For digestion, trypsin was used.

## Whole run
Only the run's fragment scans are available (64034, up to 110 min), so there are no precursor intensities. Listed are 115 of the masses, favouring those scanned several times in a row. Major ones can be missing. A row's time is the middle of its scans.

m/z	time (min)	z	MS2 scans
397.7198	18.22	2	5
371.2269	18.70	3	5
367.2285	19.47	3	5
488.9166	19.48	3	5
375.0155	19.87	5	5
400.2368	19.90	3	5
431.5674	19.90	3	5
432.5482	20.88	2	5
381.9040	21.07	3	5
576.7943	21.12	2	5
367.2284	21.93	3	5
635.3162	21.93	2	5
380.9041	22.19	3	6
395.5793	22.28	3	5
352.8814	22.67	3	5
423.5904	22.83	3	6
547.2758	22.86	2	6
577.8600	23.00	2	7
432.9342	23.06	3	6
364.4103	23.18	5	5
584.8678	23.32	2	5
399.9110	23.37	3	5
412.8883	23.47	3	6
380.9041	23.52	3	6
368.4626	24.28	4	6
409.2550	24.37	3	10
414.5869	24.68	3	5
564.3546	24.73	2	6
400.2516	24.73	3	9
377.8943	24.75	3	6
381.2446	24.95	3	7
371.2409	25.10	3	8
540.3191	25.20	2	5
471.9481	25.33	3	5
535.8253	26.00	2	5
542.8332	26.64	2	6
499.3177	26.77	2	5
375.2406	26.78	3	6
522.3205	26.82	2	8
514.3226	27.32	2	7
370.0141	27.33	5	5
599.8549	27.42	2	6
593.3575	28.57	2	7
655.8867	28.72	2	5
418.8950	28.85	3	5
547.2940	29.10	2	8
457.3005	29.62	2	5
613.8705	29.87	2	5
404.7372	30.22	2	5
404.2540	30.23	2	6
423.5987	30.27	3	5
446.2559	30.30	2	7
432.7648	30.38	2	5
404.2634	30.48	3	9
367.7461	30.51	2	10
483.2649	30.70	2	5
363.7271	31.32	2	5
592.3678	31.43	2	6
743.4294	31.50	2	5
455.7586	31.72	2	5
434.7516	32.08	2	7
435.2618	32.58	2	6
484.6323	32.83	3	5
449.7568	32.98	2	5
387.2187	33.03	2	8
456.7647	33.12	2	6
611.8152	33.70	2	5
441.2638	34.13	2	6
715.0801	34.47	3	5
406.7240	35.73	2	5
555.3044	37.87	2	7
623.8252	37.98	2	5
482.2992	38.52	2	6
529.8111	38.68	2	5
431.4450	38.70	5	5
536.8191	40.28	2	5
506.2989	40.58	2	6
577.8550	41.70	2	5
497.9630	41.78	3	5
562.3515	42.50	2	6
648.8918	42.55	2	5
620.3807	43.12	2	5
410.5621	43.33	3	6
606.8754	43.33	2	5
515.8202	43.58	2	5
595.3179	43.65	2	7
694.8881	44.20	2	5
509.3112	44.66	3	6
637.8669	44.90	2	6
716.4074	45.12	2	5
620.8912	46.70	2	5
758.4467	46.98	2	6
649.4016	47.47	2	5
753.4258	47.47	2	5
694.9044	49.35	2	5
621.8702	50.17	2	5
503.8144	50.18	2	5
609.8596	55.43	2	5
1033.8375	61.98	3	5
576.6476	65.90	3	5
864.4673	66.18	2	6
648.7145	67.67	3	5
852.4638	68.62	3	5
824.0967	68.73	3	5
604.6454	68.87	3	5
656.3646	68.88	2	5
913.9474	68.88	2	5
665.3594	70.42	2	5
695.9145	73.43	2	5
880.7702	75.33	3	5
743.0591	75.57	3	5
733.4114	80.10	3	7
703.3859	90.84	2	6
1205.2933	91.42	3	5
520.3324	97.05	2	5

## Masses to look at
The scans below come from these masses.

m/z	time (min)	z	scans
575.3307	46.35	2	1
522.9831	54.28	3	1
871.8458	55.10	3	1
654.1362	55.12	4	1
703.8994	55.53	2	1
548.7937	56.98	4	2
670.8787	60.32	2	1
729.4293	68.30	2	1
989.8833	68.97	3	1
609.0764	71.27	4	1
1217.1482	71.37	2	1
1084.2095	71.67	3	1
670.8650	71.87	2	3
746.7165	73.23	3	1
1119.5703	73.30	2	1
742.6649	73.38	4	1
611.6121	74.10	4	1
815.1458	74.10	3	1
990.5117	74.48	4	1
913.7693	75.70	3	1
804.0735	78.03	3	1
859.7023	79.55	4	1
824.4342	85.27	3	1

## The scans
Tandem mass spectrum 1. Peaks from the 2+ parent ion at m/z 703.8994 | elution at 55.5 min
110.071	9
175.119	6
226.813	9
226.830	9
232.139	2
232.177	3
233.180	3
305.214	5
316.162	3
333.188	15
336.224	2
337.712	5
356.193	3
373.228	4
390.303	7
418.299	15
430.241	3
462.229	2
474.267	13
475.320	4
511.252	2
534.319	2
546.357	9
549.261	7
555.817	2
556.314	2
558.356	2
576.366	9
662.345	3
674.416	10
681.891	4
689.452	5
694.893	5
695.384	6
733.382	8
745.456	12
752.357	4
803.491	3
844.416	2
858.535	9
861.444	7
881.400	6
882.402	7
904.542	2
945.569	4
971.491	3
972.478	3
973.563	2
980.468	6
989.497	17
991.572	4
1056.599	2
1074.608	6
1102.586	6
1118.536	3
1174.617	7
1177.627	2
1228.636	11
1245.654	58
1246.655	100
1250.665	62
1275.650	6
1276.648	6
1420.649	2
Assignment: [+304.2071]-LQQALSETGR [confident, 99%]
Peaks accounted for: 175.12 = y1, 232.14 = y2, 305.21 = whole tag, 316.16 = y3-NH3, 333.19 = y3, 390.30 = a1, 418.30 = b1, 462.23 = y4, 546.36 = b2, 549.26 = y5, 662.35 = y6, 674.42 = b3, 694.89 = p-H2O++, 695.38 = p-NH3++, 733.38 = y7, 745.46 = b4, 844.42 = y8-NH3, 858.54 = b5, 861.44 = y8, 945.57 = b6, 971.49 = y9-H2O, 972.48 = y9-NH3, 989.50 = y9, 1056.60 = b7-H2O, 1074.61 = b7
Probable co-eluting peptide: [+304.2071]-GITINTSHVEYDTPTR, 3+, precursor 703.37. Ions: 474.27 = y4, 475.32 = b2, 576.37 = b3, 689.45 = b4, 752.36 = y6, 803.49 = b5, 881.40 = y7, 904.54 = b6, 980.47 = y8, 991.57 = b7

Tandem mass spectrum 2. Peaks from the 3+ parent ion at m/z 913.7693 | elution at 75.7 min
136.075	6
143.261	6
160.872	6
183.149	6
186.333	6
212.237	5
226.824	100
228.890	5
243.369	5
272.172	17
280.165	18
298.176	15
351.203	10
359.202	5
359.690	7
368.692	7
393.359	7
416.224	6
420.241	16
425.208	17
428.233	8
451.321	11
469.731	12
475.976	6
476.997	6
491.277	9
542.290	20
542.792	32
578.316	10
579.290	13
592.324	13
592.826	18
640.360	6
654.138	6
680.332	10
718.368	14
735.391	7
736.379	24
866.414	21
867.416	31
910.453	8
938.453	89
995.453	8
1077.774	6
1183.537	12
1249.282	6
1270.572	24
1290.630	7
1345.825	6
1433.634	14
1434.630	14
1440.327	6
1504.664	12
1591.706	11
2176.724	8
Assignment: [+304.2071]-N[+0.9840]ASGTMAPLSAYSSTEWTYGSPR [confident, 99%]
Peaks accounted for: 136.08 = immonium Y, 272.17 = y2, 280.17 = internal PLS-H2O, 298.18 = internal PLS, 359.20 = y3, 416.22 = y4, 420.24 = b1, 491.28 = b2, 578.32 = b3, 579.29 = y5, 680.33 = y6, 718.37 = b5-H2O, 736.38 = b5, 866.41 = y7, 867.42 = b6, 938.45 = b7, 995.45 = y8, 1183.54 = y10, 1270.57 = y11, 1433.63 = y12, 1434.63 = y12 isotope, 1504.66 = y13, 1591.71 = y14

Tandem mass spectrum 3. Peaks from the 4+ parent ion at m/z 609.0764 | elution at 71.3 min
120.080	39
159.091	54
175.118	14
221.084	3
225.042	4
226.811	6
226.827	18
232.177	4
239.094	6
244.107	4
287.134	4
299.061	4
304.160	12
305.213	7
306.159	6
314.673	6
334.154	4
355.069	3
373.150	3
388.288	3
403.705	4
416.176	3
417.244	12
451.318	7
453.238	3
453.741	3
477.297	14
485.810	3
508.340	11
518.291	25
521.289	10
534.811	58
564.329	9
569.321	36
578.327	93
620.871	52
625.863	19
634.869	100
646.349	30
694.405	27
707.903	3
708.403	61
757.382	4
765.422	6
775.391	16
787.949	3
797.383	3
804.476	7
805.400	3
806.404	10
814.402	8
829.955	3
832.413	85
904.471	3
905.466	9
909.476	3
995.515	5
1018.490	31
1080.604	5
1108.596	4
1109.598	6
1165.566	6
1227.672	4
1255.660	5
Assignment: [+304.2071]-TDK[+304.2071]DSLFWGEQTIER [confident, 99%]
Peaks accounted for: 120.08 = immonium F, 159.09 = immonium W, 175.12 = y1, 244.11 = internal WG, 287.13 = y2-NH3, 304.16 = y2, 305.21 = whole tag, 306.16 = internal FW-CO, 314.67 = y5-H2O++, 334.15 = internal FW, 373.15 = internal WGE, 416.18 = internal GEQT, 417.24 = y3, 477.30 = b3++, 518.29 = y4, 521.29 = b2, 534.81 = b4++, 569.32 = b5-H2O++, 578.33 = b5++, 625.86 = b6-H2O++, 634.87 = b6++, 646.35 = y5, 708.40 = b7++, 757.38 = y6-H2O, 775.39 = y6, 814.40 = y7-H2O, 829.96 = b9++, 832.41 = y7, 1018.49 = y8, 1165.57 = y9

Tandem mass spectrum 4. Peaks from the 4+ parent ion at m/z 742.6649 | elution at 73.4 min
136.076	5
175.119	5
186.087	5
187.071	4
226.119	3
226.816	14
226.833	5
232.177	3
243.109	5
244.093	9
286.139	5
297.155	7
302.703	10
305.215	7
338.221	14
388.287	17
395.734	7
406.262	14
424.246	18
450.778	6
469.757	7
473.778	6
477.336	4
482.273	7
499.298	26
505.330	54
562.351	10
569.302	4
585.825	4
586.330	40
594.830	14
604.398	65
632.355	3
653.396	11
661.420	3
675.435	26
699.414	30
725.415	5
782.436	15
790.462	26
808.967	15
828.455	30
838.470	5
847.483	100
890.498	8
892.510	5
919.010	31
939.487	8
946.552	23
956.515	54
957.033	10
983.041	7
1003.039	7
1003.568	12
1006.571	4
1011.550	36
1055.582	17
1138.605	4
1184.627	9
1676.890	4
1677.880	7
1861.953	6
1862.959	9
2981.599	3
Assignment: [+304.2071]-TVVADGVGQGYK[+304.2071]EVQEISPNLR [confident, 99%]
Peaks accounted for: 136.08 = immonium Y, 175.12 = y1, 186.09 = internal GQ, 187.07 = internal AD, 243.11 = internal GQG, 244.09 = internal ADG, 286.14 = internal VAD, 305.22 = whole tag, 406.26 = b1, 469.76 = y8-H2O++, 477.34 = a2, 482.27 = y4-NH3, 499.30 = y4, 505.33 = b2, 562.35 = internal K[+304.2071]E, 569.30 = y5-NH3, 586.33 = y5, 604.40 = b3, 653.40 = internal GYK[+304.2071], 661.42 = internal K[+304.2071]EV, 675.44 = b4, 699.41 = y6, 725.42 = internal YK[+304.2071]E, 782.44 = internal GYK[+304.2071]E, 790.46 = b5, 808.97 = y11++, 828.46 = y7, 847.48 = b6, 890.50 = y12++, 892.51 = b12++, 919.01 = y13++, 939.49 = y8-NH3, 946.55 = b7, 956.52 = y8, 957.03 = b13++, 983.04 = y14++, 1003.04 = y15-NH3++, 1003.57 = b8, 1006.57 = b14++, 1011.55 = y15++, 1055.58 = y9, 1184.63 = y10

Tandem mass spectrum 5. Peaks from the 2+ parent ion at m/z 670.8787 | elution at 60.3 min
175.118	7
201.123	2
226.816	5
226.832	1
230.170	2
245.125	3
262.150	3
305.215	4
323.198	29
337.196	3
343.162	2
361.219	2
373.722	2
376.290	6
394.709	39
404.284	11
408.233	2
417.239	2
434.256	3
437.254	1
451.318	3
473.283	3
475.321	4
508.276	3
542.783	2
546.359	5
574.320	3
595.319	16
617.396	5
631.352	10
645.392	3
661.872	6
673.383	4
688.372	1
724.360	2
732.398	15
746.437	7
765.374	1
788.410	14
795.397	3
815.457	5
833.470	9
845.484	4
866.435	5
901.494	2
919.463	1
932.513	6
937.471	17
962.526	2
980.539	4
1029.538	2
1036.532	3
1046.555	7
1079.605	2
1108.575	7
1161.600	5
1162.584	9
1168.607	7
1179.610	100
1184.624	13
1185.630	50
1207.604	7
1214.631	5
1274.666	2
Assignment: [+304.2071]-VAAAESFVSR [confident, 99%]
Peaks accounted for: 175.12 = y1, 245.13 = y2-NH3, 262.15 = y2, 305.22 = whole tag, 343.16 = internal AAAE, 361.22 = y3, 376.29 = a1, 404.28 = b1, 475.32 = b2, 546.36 = b3, 595.32 = y5, 617.40 = b4, 661.87 = p-H2O++, 724.36 = y6, 746.44 = b5, 795.40 = y7, 815.46 = b6-H2O, 833.47 = b6, 866.44 = y8, 919.46 = y9-H2O, 937.47 = y9, 962.53 = b7-H2O, 980.54 = b7, 1079.61 = b8

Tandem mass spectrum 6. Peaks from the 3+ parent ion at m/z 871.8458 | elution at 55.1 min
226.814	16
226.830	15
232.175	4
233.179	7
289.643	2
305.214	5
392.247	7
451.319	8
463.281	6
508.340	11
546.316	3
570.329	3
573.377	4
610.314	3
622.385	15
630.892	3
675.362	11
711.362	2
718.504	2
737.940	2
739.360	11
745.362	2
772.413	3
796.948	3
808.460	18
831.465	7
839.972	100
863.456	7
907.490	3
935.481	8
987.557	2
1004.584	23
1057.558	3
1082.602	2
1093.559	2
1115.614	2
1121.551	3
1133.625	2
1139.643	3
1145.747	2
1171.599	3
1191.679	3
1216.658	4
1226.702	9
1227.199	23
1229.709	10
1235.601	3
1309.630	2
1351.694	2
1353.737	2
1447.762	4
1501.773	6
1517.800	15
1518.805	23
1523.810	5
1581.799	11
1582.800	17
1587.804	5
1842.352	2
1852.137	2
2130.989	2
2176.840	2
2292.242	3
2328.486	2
Assignment: [+304.2071]-ESK[+304.2071]ADVDDYVK[+304.2071]K[+304.2071] [fairly confident, 90%]
Peaks accounted for: 305.21 = whole tag, 451.32 = y1, 570.33 = b5++, 573.38 = y4++, 622.39 = y5-NH3++, 630.89 = y5++, 737.94 = y7++, 1139.64 = b5, 1145.75 = y4, 1353.74 = b7
Probable co-eluting peptide: [+304.2071]-SAM[+15.9949]EPVWNGK[+304.2071], 2+, precursor 871.97. Ions: 463.28 = b2, 508.34 = y2, 610.31 = b3, 739.36 = b4, 808.46 = y4, 935.48 = b6, 1004.58 = y6, 1121.55 = b7, 1133.63 = y7, 1235.60 = b8, 1351.69 = y9

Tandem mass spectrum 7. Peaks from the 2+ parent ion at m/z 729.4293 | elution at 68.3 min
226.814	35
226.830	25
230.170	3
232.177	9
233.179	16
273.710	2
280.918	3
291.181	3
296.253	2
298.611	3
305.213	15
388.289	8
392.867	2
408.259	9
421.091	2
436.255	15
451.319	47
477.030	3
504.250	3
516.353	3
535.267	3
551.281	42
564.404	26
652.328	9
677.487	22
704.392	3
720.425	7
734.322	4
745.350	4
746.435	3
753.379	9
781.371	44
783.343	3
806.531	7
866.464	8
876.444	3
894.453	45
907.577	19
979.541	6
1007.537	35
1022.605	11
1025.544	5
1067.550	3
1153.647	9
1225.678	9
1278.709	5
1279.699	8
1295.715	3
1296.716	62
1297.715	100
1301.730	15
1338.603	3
Assignment: [+304.2071]-MDTELLK[+304.2071] [confident, 99%]
Peaks accounted for: 305.21 = whole tag, 408.26 = a1, 436.26 = b1, 451.32 = y1, 551.28 = b2, 564.40 = y2, 652.33 = b3, 677.49 = y3, 720.43 = p-H2O++, 753.38 = a4, 781.37 = b4, 806.53 = y4, 866.46 = a5, 876.44 = b5-H2O, 894.45 = b5, 907.58 = y5, 979.54 = a6, 1007.54 = b6, 1022.61 = y6

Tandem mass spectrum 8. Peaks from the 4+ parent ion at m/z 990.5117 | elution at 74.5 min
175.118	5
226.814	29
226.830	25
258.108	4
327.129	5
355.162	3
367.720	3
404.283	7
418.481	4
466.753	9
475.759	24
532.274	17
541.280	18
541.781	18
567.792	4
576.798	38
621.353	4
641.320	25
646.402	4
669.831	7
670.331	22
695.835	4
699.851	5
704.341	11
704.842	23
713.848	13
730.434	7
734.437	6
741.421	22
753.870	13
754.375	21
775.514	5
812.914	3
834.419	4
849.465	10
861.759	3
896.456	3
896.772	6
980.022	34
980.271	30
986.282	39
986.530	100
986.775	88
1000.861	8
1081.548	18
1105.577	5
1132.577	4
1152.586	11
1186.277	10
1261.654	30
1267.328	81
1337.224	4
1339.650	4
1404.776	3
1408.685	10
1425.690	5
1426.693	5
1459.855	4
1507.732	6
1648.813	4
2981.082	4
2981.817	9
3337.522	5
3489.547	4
Assignment: no peptide assigned

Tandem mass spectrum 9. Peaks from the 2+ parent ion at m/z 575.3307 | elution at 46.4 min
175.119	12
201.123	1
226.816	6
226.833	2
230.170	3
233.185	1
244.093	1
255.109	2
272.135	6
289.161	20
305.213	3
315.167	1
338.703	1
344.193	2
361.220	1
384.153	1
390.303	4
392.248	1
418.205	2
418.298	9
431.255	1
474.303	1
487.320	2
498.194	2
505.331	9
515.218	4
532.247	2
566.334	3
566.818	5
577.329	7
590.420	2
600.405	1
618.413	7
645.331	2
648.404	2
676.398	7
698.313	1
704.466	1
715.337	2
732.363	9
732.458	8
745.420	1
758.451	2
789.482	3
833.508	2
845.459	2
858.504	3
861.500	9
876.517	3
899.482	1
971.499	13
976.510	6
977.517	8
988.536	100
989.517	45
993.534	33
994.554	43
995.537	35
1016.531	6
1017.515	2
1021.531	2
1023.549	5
Assignment: [+304.2071]-ISLNENR [confident, 99%]
Peaks accounted for: 175.12 = y1, 272.14 = y2-NH3, 289.16 = y2, 305.21 = whole tag, 315.17 = internal SLN, 390.30 = a1, 418.21 = y3, 418.30 = b1, 487.32 = b2-H2O, 505.33 = b2, 515.22 = y4-NH3, 532.25 = y4, 566.82 = p-NH3++, 590.42 = a3, 600.41 = b3-H2O, 618.41 = b3, 645.33 = y5, 704.47 = a4, 715.34 = y6-NH3, 732.36 = y6, 732.46 = b4, 833.51 = a5, 861.50 = b5

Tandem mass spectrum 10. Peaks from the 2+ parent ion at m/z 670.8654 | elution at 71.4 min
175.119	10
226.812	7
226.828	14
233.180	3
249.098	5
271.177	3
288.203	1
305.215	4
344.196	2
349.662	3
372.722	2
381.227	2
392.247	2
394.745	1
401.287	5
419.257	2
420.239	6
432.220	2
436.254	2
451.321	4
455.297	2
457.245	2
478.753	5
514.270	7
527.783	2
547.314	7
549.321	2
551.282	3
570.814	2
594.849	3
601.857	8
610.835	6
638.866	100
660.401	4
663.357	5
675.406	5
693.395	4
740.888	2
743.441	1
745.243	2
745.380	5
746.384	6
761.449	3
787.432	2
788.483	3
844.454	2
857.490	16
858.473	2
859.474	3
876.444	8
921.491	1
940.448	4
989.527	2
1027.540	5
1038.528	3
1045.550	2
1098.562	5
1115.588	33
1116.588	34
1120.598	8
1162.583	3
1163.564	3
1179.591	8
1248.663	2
Assignment: [+304.2071]-DMM[+15.9949]IEILR [fairly confident, 90%]
Peaks accounted for: 175.12 = y1, 271.18 = y2-NH3, 288.20 = y2, 305.22 = whole tag, 392.25 = a1, 401.29 = y3, 420.24 = b1, 551.28 = b2, 638.87 = p-CH4SO++, 857.49 = y7-CH4SO, 876.44 = b5-CH4SO, 921.49 = y7, 940.45 = b5, 989.53 = b6-CH4SO
Probable co-eluting peptide: [+304.2071]-NQLTFNQIALEEAGR, 3+, precursor 670.03. Ions: 432.22 = y4, 547.31 = b2, 660.40 = b3, 745.38 = y7, 761.45 = b4, 858.47 = y8

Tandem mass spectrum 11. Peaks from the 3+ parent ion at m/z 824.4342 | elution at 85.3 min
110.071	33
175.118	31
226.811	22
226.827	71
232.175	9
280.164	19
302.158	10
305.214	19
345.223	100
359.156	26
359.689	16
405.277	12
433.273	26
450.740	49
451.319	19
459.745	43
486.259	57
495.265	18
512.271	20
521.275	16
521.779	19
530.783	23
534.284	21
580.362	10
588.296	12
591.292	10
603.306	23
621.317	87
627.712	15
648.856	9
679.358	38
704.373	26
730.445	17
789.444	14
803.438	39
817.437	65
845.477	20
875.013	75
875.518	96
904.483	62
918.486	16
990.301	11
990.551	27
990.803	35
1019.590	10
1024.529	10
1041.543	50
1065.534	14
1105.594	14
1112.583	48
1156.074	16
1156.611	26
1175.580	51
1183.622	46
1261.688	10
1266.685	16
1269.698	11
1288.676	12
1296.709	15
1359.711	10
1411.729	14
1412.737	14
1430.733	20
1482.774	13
Assignment: [+304.2071]-DNSPVTAADIAAHTVIMDGLR [confident, 99%]
Peaks accounted for: 110.07 = immonium H, 175.12 = y1, 305.21 = whole tag, 345.22 = y3, 359.16 = internal TAAD, 512.27 = y9-H2O++, 521.28 = y9++, 521.78 = y9++ isotope, 534.28 = b2, 591.29 = y5, 603.31 = b3-H2O, 621.32 = b3, 648.86 = y12++, 704.37 = y6, 789.44 = a5, 803.44 = y7, 817.44 = b5, 904.48 = y8, 918.49 = b6, 1024.53 = y9-NH3, 1041.54 = y9, 1112.58 = y10, 1175.58 = b9, 1183.62 = y11, 1288.68 = b10, 1296.71 = y12, 1359.71 = b11, 1411.73 = y13, 1412.74 = b12-H2O, 1430.73 = b12, 1482.77 = y14

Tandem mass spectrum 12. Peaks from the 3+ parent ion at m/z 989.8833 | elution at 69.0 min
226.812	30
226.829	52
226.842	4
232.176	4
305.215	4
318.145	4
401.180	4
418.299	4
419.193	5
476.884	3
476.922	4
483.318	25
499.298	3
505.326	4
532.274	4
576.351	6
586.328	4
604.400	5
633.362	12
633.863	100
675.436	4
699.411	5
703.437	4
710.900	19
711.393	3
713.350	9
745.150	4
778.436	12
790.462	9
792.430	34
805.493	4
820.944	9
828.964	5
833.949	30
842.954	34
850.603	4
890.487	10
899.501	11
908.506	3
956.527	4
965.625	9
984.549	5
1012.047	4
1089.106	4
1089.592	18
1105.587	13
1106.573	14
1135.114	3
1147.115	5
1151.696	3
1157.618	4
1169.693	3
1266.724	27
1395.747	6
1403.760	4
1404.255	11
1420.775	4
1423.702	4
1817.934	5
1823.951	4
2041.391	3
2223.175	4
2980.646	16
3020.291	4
Same neutral mass as scan 4, in a different charge state, but 4 min earlier. Shared peaks include that scan's b3, b4, b5, y4, y5, y6, y8 and y12++.
Assignment: [+304.2071]-TVVADGVGQGYK[+304.2071]EVQEISPNLR [fairly confident, 90%]
Peaks accounted for: 305.22 = whole tag, 499.30 = y4, 505.33 = b2, 586.33 = y5, 604.40 = b3, 675.44 = b4, 699.41 = y6, 790.46 = b5, 890.49 = y12++, 956.53 = y8, 1089.59 = y17++, 1135.11 = b16++, 1147.12 = y18++

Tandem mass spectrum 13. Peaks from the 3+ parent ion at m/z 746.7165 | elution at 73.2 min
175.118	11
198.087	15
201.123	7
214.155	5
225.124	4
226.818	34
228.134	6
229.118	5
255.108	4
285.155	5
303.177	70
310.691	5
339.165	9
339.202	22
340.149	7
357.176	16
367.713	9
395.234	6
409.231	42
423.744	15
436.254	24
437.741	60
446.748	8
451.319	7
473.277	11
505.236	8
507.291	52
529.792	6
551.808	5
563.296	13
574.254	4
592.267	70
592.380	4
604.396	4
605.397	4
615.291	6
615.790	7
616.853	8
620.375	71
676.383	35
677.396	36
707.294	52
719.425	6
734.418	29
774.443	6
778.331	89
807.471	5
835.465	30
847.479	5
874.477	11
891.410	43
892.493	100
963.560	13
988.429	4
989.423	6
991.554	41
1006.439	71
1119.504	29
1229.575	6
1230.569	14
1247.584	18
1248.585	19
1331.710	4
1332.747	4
Assignment: [+304.2071]-MALGGTGVQLDIADSSDGAR [confident, 99%]
Peaks accounted for: 175.12 = y1, 201.12 = internal LD-CO, 228.13 = internal VQ, 229.12 = internal LD, 285.16 = internal GVQ, 303.18 = y3, 357.18 = internal QLD, 436.25 = b1, 505.24 = y5, 507.29 = b2, 574.25 = y6-H2O, 592.27 = y6, 592.38 = a3, 615.29 = y12-H2O++, 615.79 = y12-H2O++ isotope, 620.38 = b3, 677.40 = b4, 707.29 = y7, 734.42 = b5, 778.33 = y8, 807.47 = a6, 835.47 = b6, 874.48 = b7-H2O, 891.41 = y9, 892.49 = b7, 963.56 = a8, 988.43 = y10-H2O, 989.42 = y10-NH3, 991.55 = b8, 1006.44 = y10, 1229.58 = y12-H2O, 1247.58 = y12, 1248.59 = y12 isotope

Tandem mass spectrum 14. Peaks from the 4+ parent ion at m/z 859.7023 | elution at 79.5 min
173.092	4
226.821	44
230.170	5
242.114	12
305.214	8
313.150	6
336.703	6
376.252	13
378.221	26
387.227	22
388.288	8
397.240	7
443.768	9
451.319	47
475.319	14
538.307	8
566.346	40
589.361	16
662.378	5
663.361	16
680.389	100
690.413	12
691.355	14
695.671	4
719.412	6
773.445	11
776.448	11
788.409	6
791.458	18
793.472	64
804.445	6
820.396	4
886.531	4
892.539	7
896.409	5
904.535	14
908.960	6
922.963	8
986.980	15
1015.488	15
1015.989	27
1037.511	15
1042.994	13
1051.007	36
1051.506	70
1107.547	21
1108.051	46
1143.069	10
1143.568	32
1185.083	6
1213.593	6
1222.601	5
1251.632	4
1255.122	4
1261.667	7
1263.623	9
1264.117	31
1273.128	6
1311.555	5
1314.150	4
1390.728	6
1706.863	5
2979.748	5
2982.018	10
Assignment: [+304.2071]-AVNTTLNGGEQWMHEGAIATGTVINDK[+304.2071] [confident, 99%]
Peaks accounted for: 173.09 = internal AT, 305.21 = whole tag, 376.25 = b1, 397.24 = y4++, 451.32 = y1, 475.32 = b2, 566.35 = y2, 589.36 = b3, 662.38 = y3-H2O, 663.36 = y3-NH3, 680.39 = y3, 690.41 = b4, 773.45 = b5-H2O, 776.45 = y4-NH3, 791.46 = b5, 793.47 = y4, 886.53 = b6-H2O, 892.54 = y5, 904.54 = b6, 986.98 = b15++, 1015.49 = b16++, 1015.99 = b16++ isotope, 1051.01 = b17++, 1051.51 = b17++ isotope, 1107.55 = b18++, 1108.05 = b18++ isotope, 1143.07 = b19++, 1143.57 = y18-H2O++, 1185.08 = b20-NH3++, 1213.59 = b21-NH3++, 1261.67 = b10, 1263.62 = b22-H2O++, 1264.12 = b22-NH3++, 1314.15 = y22-H2O++, 1706.86 = b13

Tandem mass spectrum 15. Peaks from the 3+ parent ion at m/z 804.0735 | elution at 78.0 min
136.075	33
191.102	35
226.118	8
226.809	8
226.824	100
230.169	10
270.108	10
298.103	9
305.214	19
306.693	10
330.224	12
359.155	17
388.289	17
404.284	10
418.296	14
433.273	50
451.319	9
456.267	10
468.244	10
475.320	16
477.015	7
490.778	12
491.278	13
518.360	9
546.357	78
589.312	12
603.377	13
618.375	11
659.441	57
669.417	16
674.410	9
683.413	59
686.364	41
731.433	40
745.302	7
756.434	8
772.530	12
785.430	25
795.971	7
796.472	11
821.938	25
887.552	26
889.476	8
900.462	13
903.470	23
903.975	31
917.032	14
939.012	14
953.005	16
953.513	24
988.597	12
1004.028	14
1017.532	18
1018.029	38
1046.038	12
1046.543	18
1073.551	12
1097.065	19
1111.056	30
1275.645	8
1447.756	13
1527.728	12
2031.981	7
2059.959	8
Assignment: [+304.2071]-QILLDTYYGRDYVEGETA [confident, 99%]
Peaks accounted for: 136.08 = immonium Y, 191.10 = y2, 305.21 = whole tag, 359.16 = y4-H2O, 433.27 = b1, 518.36 = a2, 546.36 = b2, 659.44 = b3, 772.53 = b4, 821.94 = b11++, 887.55 = b5, 903.47 = b12++, 903.98 = b12++ isotope, 953.01 = b13++, 953.51 = b13++ isotope, 988.60 = b6, 1017.53 = b14++, 1018.03 = b14++ isotope, 1046.04 = b15++, 1046.54 = b15++ isotope

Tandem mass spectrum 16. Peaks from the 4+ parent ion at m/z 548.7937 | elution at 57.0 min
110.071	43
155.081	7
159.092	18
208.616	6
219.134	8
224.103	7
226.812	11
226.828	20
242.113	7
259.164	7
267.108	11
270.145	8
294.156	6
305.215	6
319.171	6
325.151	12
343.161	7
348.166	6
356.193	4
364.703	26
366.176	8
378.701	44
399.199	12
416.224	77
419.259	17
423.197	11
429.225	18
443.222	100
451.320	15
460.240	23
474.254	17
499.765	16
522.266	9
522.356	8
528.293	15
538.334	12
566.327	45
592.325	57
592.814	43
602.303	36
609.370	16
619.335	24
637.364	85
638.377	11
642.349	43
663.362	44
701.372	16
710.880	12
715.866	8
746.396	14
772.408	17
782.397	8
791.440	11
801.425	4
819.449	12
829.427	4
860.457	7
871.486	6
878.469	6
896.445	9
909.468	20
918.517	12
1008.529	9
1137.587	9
Assignment: [+304.2071]-TADAVGVHEVHAVWPGSR [confident, 99%]
Peaks accounted for: 110.07 = immonium H, 155.08 = internal PG, 159.09 = immonium W, 208.62 = y4++, 224.10 = internal PGS-H2O, 242.11 = internal PGS, 267.11 = internal HE, 294.16 = internal GVH, 305.22 = whole tag, 319.17 = y3, 343.16 = internal DAVG, 348.17 = internal VHE-H2O, 366.18 = internal VHE, 399.20 = y4-NH3, 416.22 = y4, 423.20 = internal GVHE, 474.25 = b11+++, 528.29 = b8++, 592.33 = b3, 592.81 = b9++, 602.30 = y5, 642.35 = b10++, 663.36 = b4, 701.37 = y6, 710.88 = b11++, 715.87 = y13++, 746.40 = b12++, 772.41 = y7, 819.45 = b6, 909.47 = y8, 918.52 = b7, 1008.53 = y9, 1137.59 = y10

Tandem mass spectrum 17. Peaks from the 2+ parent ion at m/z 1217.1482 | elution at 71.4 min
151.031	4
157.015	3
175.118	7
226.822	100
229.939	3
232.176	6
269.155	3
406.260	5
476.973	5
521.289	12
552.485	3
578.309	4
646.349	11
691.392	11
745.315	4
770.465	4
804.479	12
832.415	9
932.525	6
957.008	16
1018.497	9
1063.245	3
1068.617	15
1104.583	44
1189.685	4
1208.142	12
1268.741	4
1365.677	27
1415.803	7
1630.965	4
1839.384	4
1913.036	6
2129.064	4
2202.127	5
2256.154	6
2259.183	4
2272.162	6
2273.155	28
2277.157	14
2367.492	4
The same neutral mass as scan 3, at another charge and at about the same time. Recurring here: scan 3's b2, y1, y5, y7 and y8.
Assignment: [+304.2071]-TDK[+304.2071]DSLFWGEQTIER [confident, 99%]
Peaks accounted for: 175.12 = y1, 406.26 = b1, 521.29 = b2, 646.35 = y5, 832.42 = y7, 957.01 = y13++, 1018.50 = y8, 1068.62 = b4, 1208.14 = p-H2O++, 1268.74 = b6, 1365.68 = y11, 1415.80 = b7, 1913.04 = y13, 2259.18 = b14

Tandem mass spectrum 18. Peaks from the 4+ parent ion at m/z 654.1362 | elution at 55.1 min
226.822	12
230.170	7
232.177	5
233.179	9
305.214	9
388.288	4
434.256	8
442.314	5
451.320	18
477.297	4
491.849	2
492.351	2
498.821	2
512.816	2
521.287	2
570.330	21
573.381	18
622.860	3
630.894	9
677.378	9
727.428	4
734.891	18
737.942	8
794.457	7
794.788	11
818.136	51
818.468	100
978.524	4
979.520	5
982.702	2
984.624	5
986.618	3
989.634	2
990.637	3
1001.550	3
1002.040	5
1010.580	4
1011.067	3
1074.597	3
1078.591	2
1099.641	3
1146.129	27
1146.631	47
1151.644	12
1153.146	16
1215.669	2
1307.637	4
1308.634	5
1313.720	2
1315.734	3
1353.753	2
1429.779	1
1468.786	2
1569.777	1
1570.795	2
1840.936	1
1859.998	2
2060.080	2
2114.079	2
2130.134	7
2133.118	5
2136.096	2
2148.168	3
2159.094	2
Same neutral mass as scan 6, at another charge and at about the same time. The peaks in common include scan 6's b5++, b7, y1, y4++, y5++ and y7++.
Assignment: [+304.2071]-ESK[+304.2071]ADVDDYVK[+304.2071]K[+304.2071] [confident, 99%]
Peaks accounted for: 305.21 = whole tag, 434.26 = b1, 442.31 = y2++, 451.32 = y1, 477.30 = b3++, 491.85 = y3++, 492.35 = y3++ isotope, 512.82 = b4++, 521.29 = b2, 570.33 = b5++, 573.38 = y4++, 630.89 = y5++, 677.38 = b7++, 727.43 = y11+++, 734.89 = b8++, 737.94 = y7++, 1353.75 = b7, 1468.79 = b8

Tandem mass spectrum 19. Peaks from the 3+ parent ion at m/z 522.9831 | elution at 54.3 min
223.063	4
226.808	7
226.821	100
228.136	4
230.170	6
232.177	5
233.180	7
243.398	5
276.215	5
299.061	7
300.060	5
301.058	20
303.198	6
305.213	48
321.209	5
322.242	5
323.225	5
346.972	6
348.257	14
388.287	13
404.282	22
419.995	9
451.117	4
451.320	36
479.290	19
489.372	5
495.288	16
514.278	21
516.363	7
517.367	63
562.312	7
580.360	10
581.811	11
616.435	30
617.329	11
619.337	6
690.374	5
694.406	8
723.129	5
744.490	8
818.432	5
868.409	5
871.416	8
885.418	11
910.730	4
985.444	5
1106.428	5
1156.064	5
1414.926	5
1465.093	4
Assignment: [+304.2071]-VLVQENEK[+304.2071] [confident, 99%]
Peaks accounted for: 305.21 = whole tag, 404.28 = b1, 451.32 = y1, 489.37 = a2, 517.37 = b2, 580.36 = y2, 616.44 = b3, 694.41 = y3, 744.49 = b4

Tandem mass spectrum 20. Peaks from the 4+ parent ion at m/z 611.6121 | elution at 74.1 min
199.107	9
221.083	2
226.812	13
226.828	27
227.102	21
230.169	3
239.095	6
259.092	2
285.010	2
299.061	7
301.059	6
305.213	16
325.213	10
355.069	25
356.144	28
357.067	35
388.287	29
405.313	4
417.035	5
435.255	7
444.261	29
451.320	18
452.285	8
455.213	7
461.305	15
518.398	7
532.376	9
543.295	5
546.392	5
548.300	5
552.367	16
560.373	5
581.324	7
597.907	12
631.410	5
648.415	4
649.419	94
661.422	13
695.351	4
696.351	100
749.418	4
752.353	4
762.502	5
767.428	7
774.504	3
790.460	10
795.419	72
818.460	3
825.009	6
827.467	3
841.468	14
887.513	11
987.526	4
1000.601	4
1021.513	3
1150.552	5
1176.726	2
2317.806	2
Assignment: [+304.2071]-FEDVPEEVK[+304.2071]IPTK[+304.2071] [confident, 99%]
Peaks accounted for: 199.11 = internal PT, 227.10 = internal PE, 259.09 = internal EE, 305.21 = whole tag, 325.21 = y3++, 356.14 = internal PEE, 451.32 = y1, 452.29 = b1, 455.21 = internal VPEE, 518.40 = internal K[+304.2071]I-CO, 532.38 = internal VK[+304.2071], 546.39 = internal K[+304.2071]I, 552.37 = y2, 581.32 = b2, 597.91 = y5++, 631.41 = y3-H2O, 649.42 = y3, 661.42 = internal EVK[+304.2071], 696.35 = b3, 762.50 = y4, 767.43 = a4, 774.50 = internal EVK[+304.2071]I, 790.46 = internal EEVK[+304.2071], 795.42 = b4, 825.01 = y9++, 841.47 = b9++, 887.51 = internal PEEVK[+304.2071], 1000.60 = internal PEEVK[+304.2071]I, 1021.51 = b6, 1150.55 = b7

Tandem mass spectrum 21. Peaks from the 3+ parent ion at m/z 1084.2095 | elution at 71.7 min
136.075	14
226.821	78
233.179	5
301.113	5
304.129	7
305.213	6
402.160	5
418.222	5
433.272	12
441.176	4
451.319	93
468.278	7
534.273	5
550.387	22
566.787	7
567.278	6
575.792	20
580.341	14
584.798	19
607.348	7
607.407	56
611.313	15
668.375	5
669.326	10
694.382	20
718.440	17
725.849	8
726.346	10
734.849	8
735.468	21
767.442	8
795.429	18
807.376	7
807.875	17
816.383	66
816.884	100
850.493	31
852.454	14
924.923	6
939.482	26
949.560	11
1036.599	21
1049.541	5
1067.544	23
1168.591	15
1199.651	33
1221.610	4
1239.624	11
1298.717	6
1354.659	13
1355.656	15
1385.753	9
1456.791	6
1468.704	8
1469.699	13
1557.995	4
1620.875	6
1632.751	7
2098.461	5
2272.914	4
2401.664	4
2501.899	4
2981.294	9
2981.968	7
Assignment: [+304.2071]-QFNTGSQTADNYYASVYSVDQGVK[+304.2071] [confident, 99%]
Peaks accounted for: 136.08 = immonium Y, 301.11 = internal ADN, 305.21 = whole tag, 402.16 = internal TADN, 433.27 = b1, 441.18 = internal NYY, 451.32 = y1, 550.39 = y2, 580.34 = b2, 607.41 = y3, 694.38 = b3, 718.44 = y4-NH3, 735.47 = y4, 795.43 = b4, 850.49 = y5, 852.45 = b5, 939.48 = b6, 949.56 = y6, 1036.60 = y7, 1049.54 = b7-H2O, 1067.54 = b7, 1168.59 = b8, 1199.65 = y8, 1221.61 = b9-H2O, 1239.62 = b9, 1298.72 = y9, 1354.66 = b10, 1355.66 = b10 isotope, 1385.75 = y10, 1456.79 = y11, 1468.70 = b11, 1469.70 = b11 isotope

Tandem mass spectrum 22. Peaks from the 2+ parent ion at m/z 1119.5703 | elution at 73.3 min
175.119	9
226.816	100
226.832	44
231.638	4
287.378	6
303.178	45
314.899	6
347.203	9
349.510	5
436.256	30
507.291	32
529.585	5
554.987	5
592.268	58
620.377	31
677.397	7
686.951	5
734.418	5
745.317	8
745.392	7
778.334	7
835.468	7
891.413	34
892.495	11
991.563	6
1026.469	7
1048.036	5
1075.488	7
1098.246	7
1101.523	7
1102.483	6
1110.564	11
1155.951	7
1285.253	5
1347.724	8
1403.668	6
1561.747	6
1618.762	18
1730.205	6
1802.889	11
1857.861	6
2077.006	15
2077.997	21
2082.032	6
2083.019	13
Same neutral mass as scan 13, at another charge and at about the same time. Shared peaks include that scan's b6, b7, b8, y1, y3, y6, y8 and y9.
Assignment: [+304.2071]-MALGGTGVQLDIADSSDGAR [confident, 99%]
Peaks accounted for: 175.12 = y1, 303.18 = y3, 436.26 = b1, 507.29 = b2, 592.27 = y6, 620.38 = b3, 677.40 = b4, 734.42 = b5, 778.33 = y8, 835.47 = b6, 891.41 = y9, 892.50 = b7, 991.56 = b8, 1101.52 = y11-H2O, 1110.56 = p-H2O++, 1347.72 = b11, 1403.67 = y14, 1561.75 = y16, 1618.76 = y17, 1802.89 = y19

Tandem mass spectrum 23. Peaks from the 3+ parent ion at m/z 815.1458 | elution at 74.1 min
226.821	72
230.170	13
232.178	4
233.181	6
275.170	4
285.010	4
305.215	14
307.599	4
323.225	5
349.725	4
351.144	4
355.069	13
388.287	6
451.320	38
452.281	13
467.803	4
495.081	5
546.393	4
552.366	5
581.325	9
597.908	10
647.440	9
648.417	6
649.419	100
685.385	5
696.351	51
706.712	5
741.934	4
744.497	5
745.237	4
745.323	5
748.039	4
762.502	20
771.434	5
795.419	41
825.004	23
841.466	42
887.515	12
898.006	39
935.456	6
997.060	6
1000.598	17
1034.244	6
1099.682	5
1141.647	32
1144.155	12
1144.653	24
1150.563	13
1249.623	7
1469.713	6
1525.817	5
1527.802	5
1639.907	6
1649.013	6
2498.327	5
The same neutral mass as scan 20, in a different charge state and at about the same time. Shared peaks include that scan's b7, b9++, y1, y2, y3, y4, y5++ and y9++.
Assignment: [+304.2071]-FEDVPEEVK[+304.2071]IPTK[+304.2071] [confident, 99%]
Peaks accounted for: 305.22 = whole tag, 451.32 = y1, 452.28 = b1, 546.39 = internal K[+304.2071]I, 552.37 = y2, 581.33 = b2, 597.91 = y5++, 647.44 = y6++, 649.42 = y3, 696.35 = b3, 744.50 = y4-H2O, 762.50 = y4, 795.42 = b4, 825.00 = y9++, 841.47 = b9++, 887.52 = internal PEEVK[+304.2071], 898.01 = b10++, 997.06 = b12++, 1000.60 = internal PEEVK[+304.2071]I, 1150.56 = b7, 1249.62 = b8, 1649.01 = y9

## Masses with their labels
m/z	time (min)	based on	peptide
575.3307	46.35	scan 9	[+304.2071]-ISLNENR
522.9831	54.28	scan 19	[+304.2071]-VLVQENEK[+304.2071]
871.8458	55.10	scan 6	[+304.2071]-ESK[+304.2071]ADVDDYVK[+304.2071]K[+304.2071]
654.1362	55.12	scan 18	[+304.2071]-ESK[+304.2071]ADVDDYVK[+304.2071]K[+304.2071]
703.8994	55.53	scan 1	[+304.2071]-LQQALSETGR
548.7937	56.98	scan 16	[+304.2071]-TADAVGVHEVHAVWPGSR
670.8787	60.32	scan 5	[+304.2071]-VAAAESFVSR
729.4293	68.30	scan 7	[+304.2071]-MDTELLK[+304.2071]
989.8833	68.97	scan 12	[+304.2071]-TVVADGVGQGYK[+304.2071]EVQEISPNLR
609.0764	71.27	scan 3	[+304.2071]-TDK[+304.2071]DSLFWGEQTIER
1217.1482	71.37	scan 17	[+304.2071]-TDK[+304.2071]DSLFWGEQTIER
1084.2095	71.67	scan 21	[+304.2071]-QFNTGSQTADNYYASVYSVDQGVK[+304.2071]
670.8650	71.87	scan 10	[+304.2071]-DMM[+15.9949]IEILR
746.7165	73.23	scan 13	[+304.2071]-MALGGTGVQLDIADSSDGAR
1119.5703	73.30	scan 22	[+304.2071]-MALGGTGVQLDIADSSDGAR
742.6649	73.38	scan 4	[+304.2071]-TVVADGVGQGYK[+304.2071]EVQEISPNLR
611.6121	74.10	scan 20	[+304.2071]-FEDVPEEVK[+304.2071]IPTK[+304.2071]
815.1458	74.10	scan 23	[+304.2071]-FEDVPEEVK[+304.2071]IPTK[+304.2071]
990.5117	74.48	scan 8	unassigned
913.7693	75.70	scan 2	[+304.2071]-N[+0.9840]ASGTMAPLSAYSSTEWTYGSPR
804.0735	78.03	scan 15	[+304.2071]-QILLDTYYGRDYVEGETA
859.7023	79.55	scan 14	[+304.2071]-AVNTTLNGGEQWMHEGAIATGTVINDK[+304.2071]
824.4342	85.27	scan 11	[+304.2071]-DNSPVTAADIAAHTVIMDGLR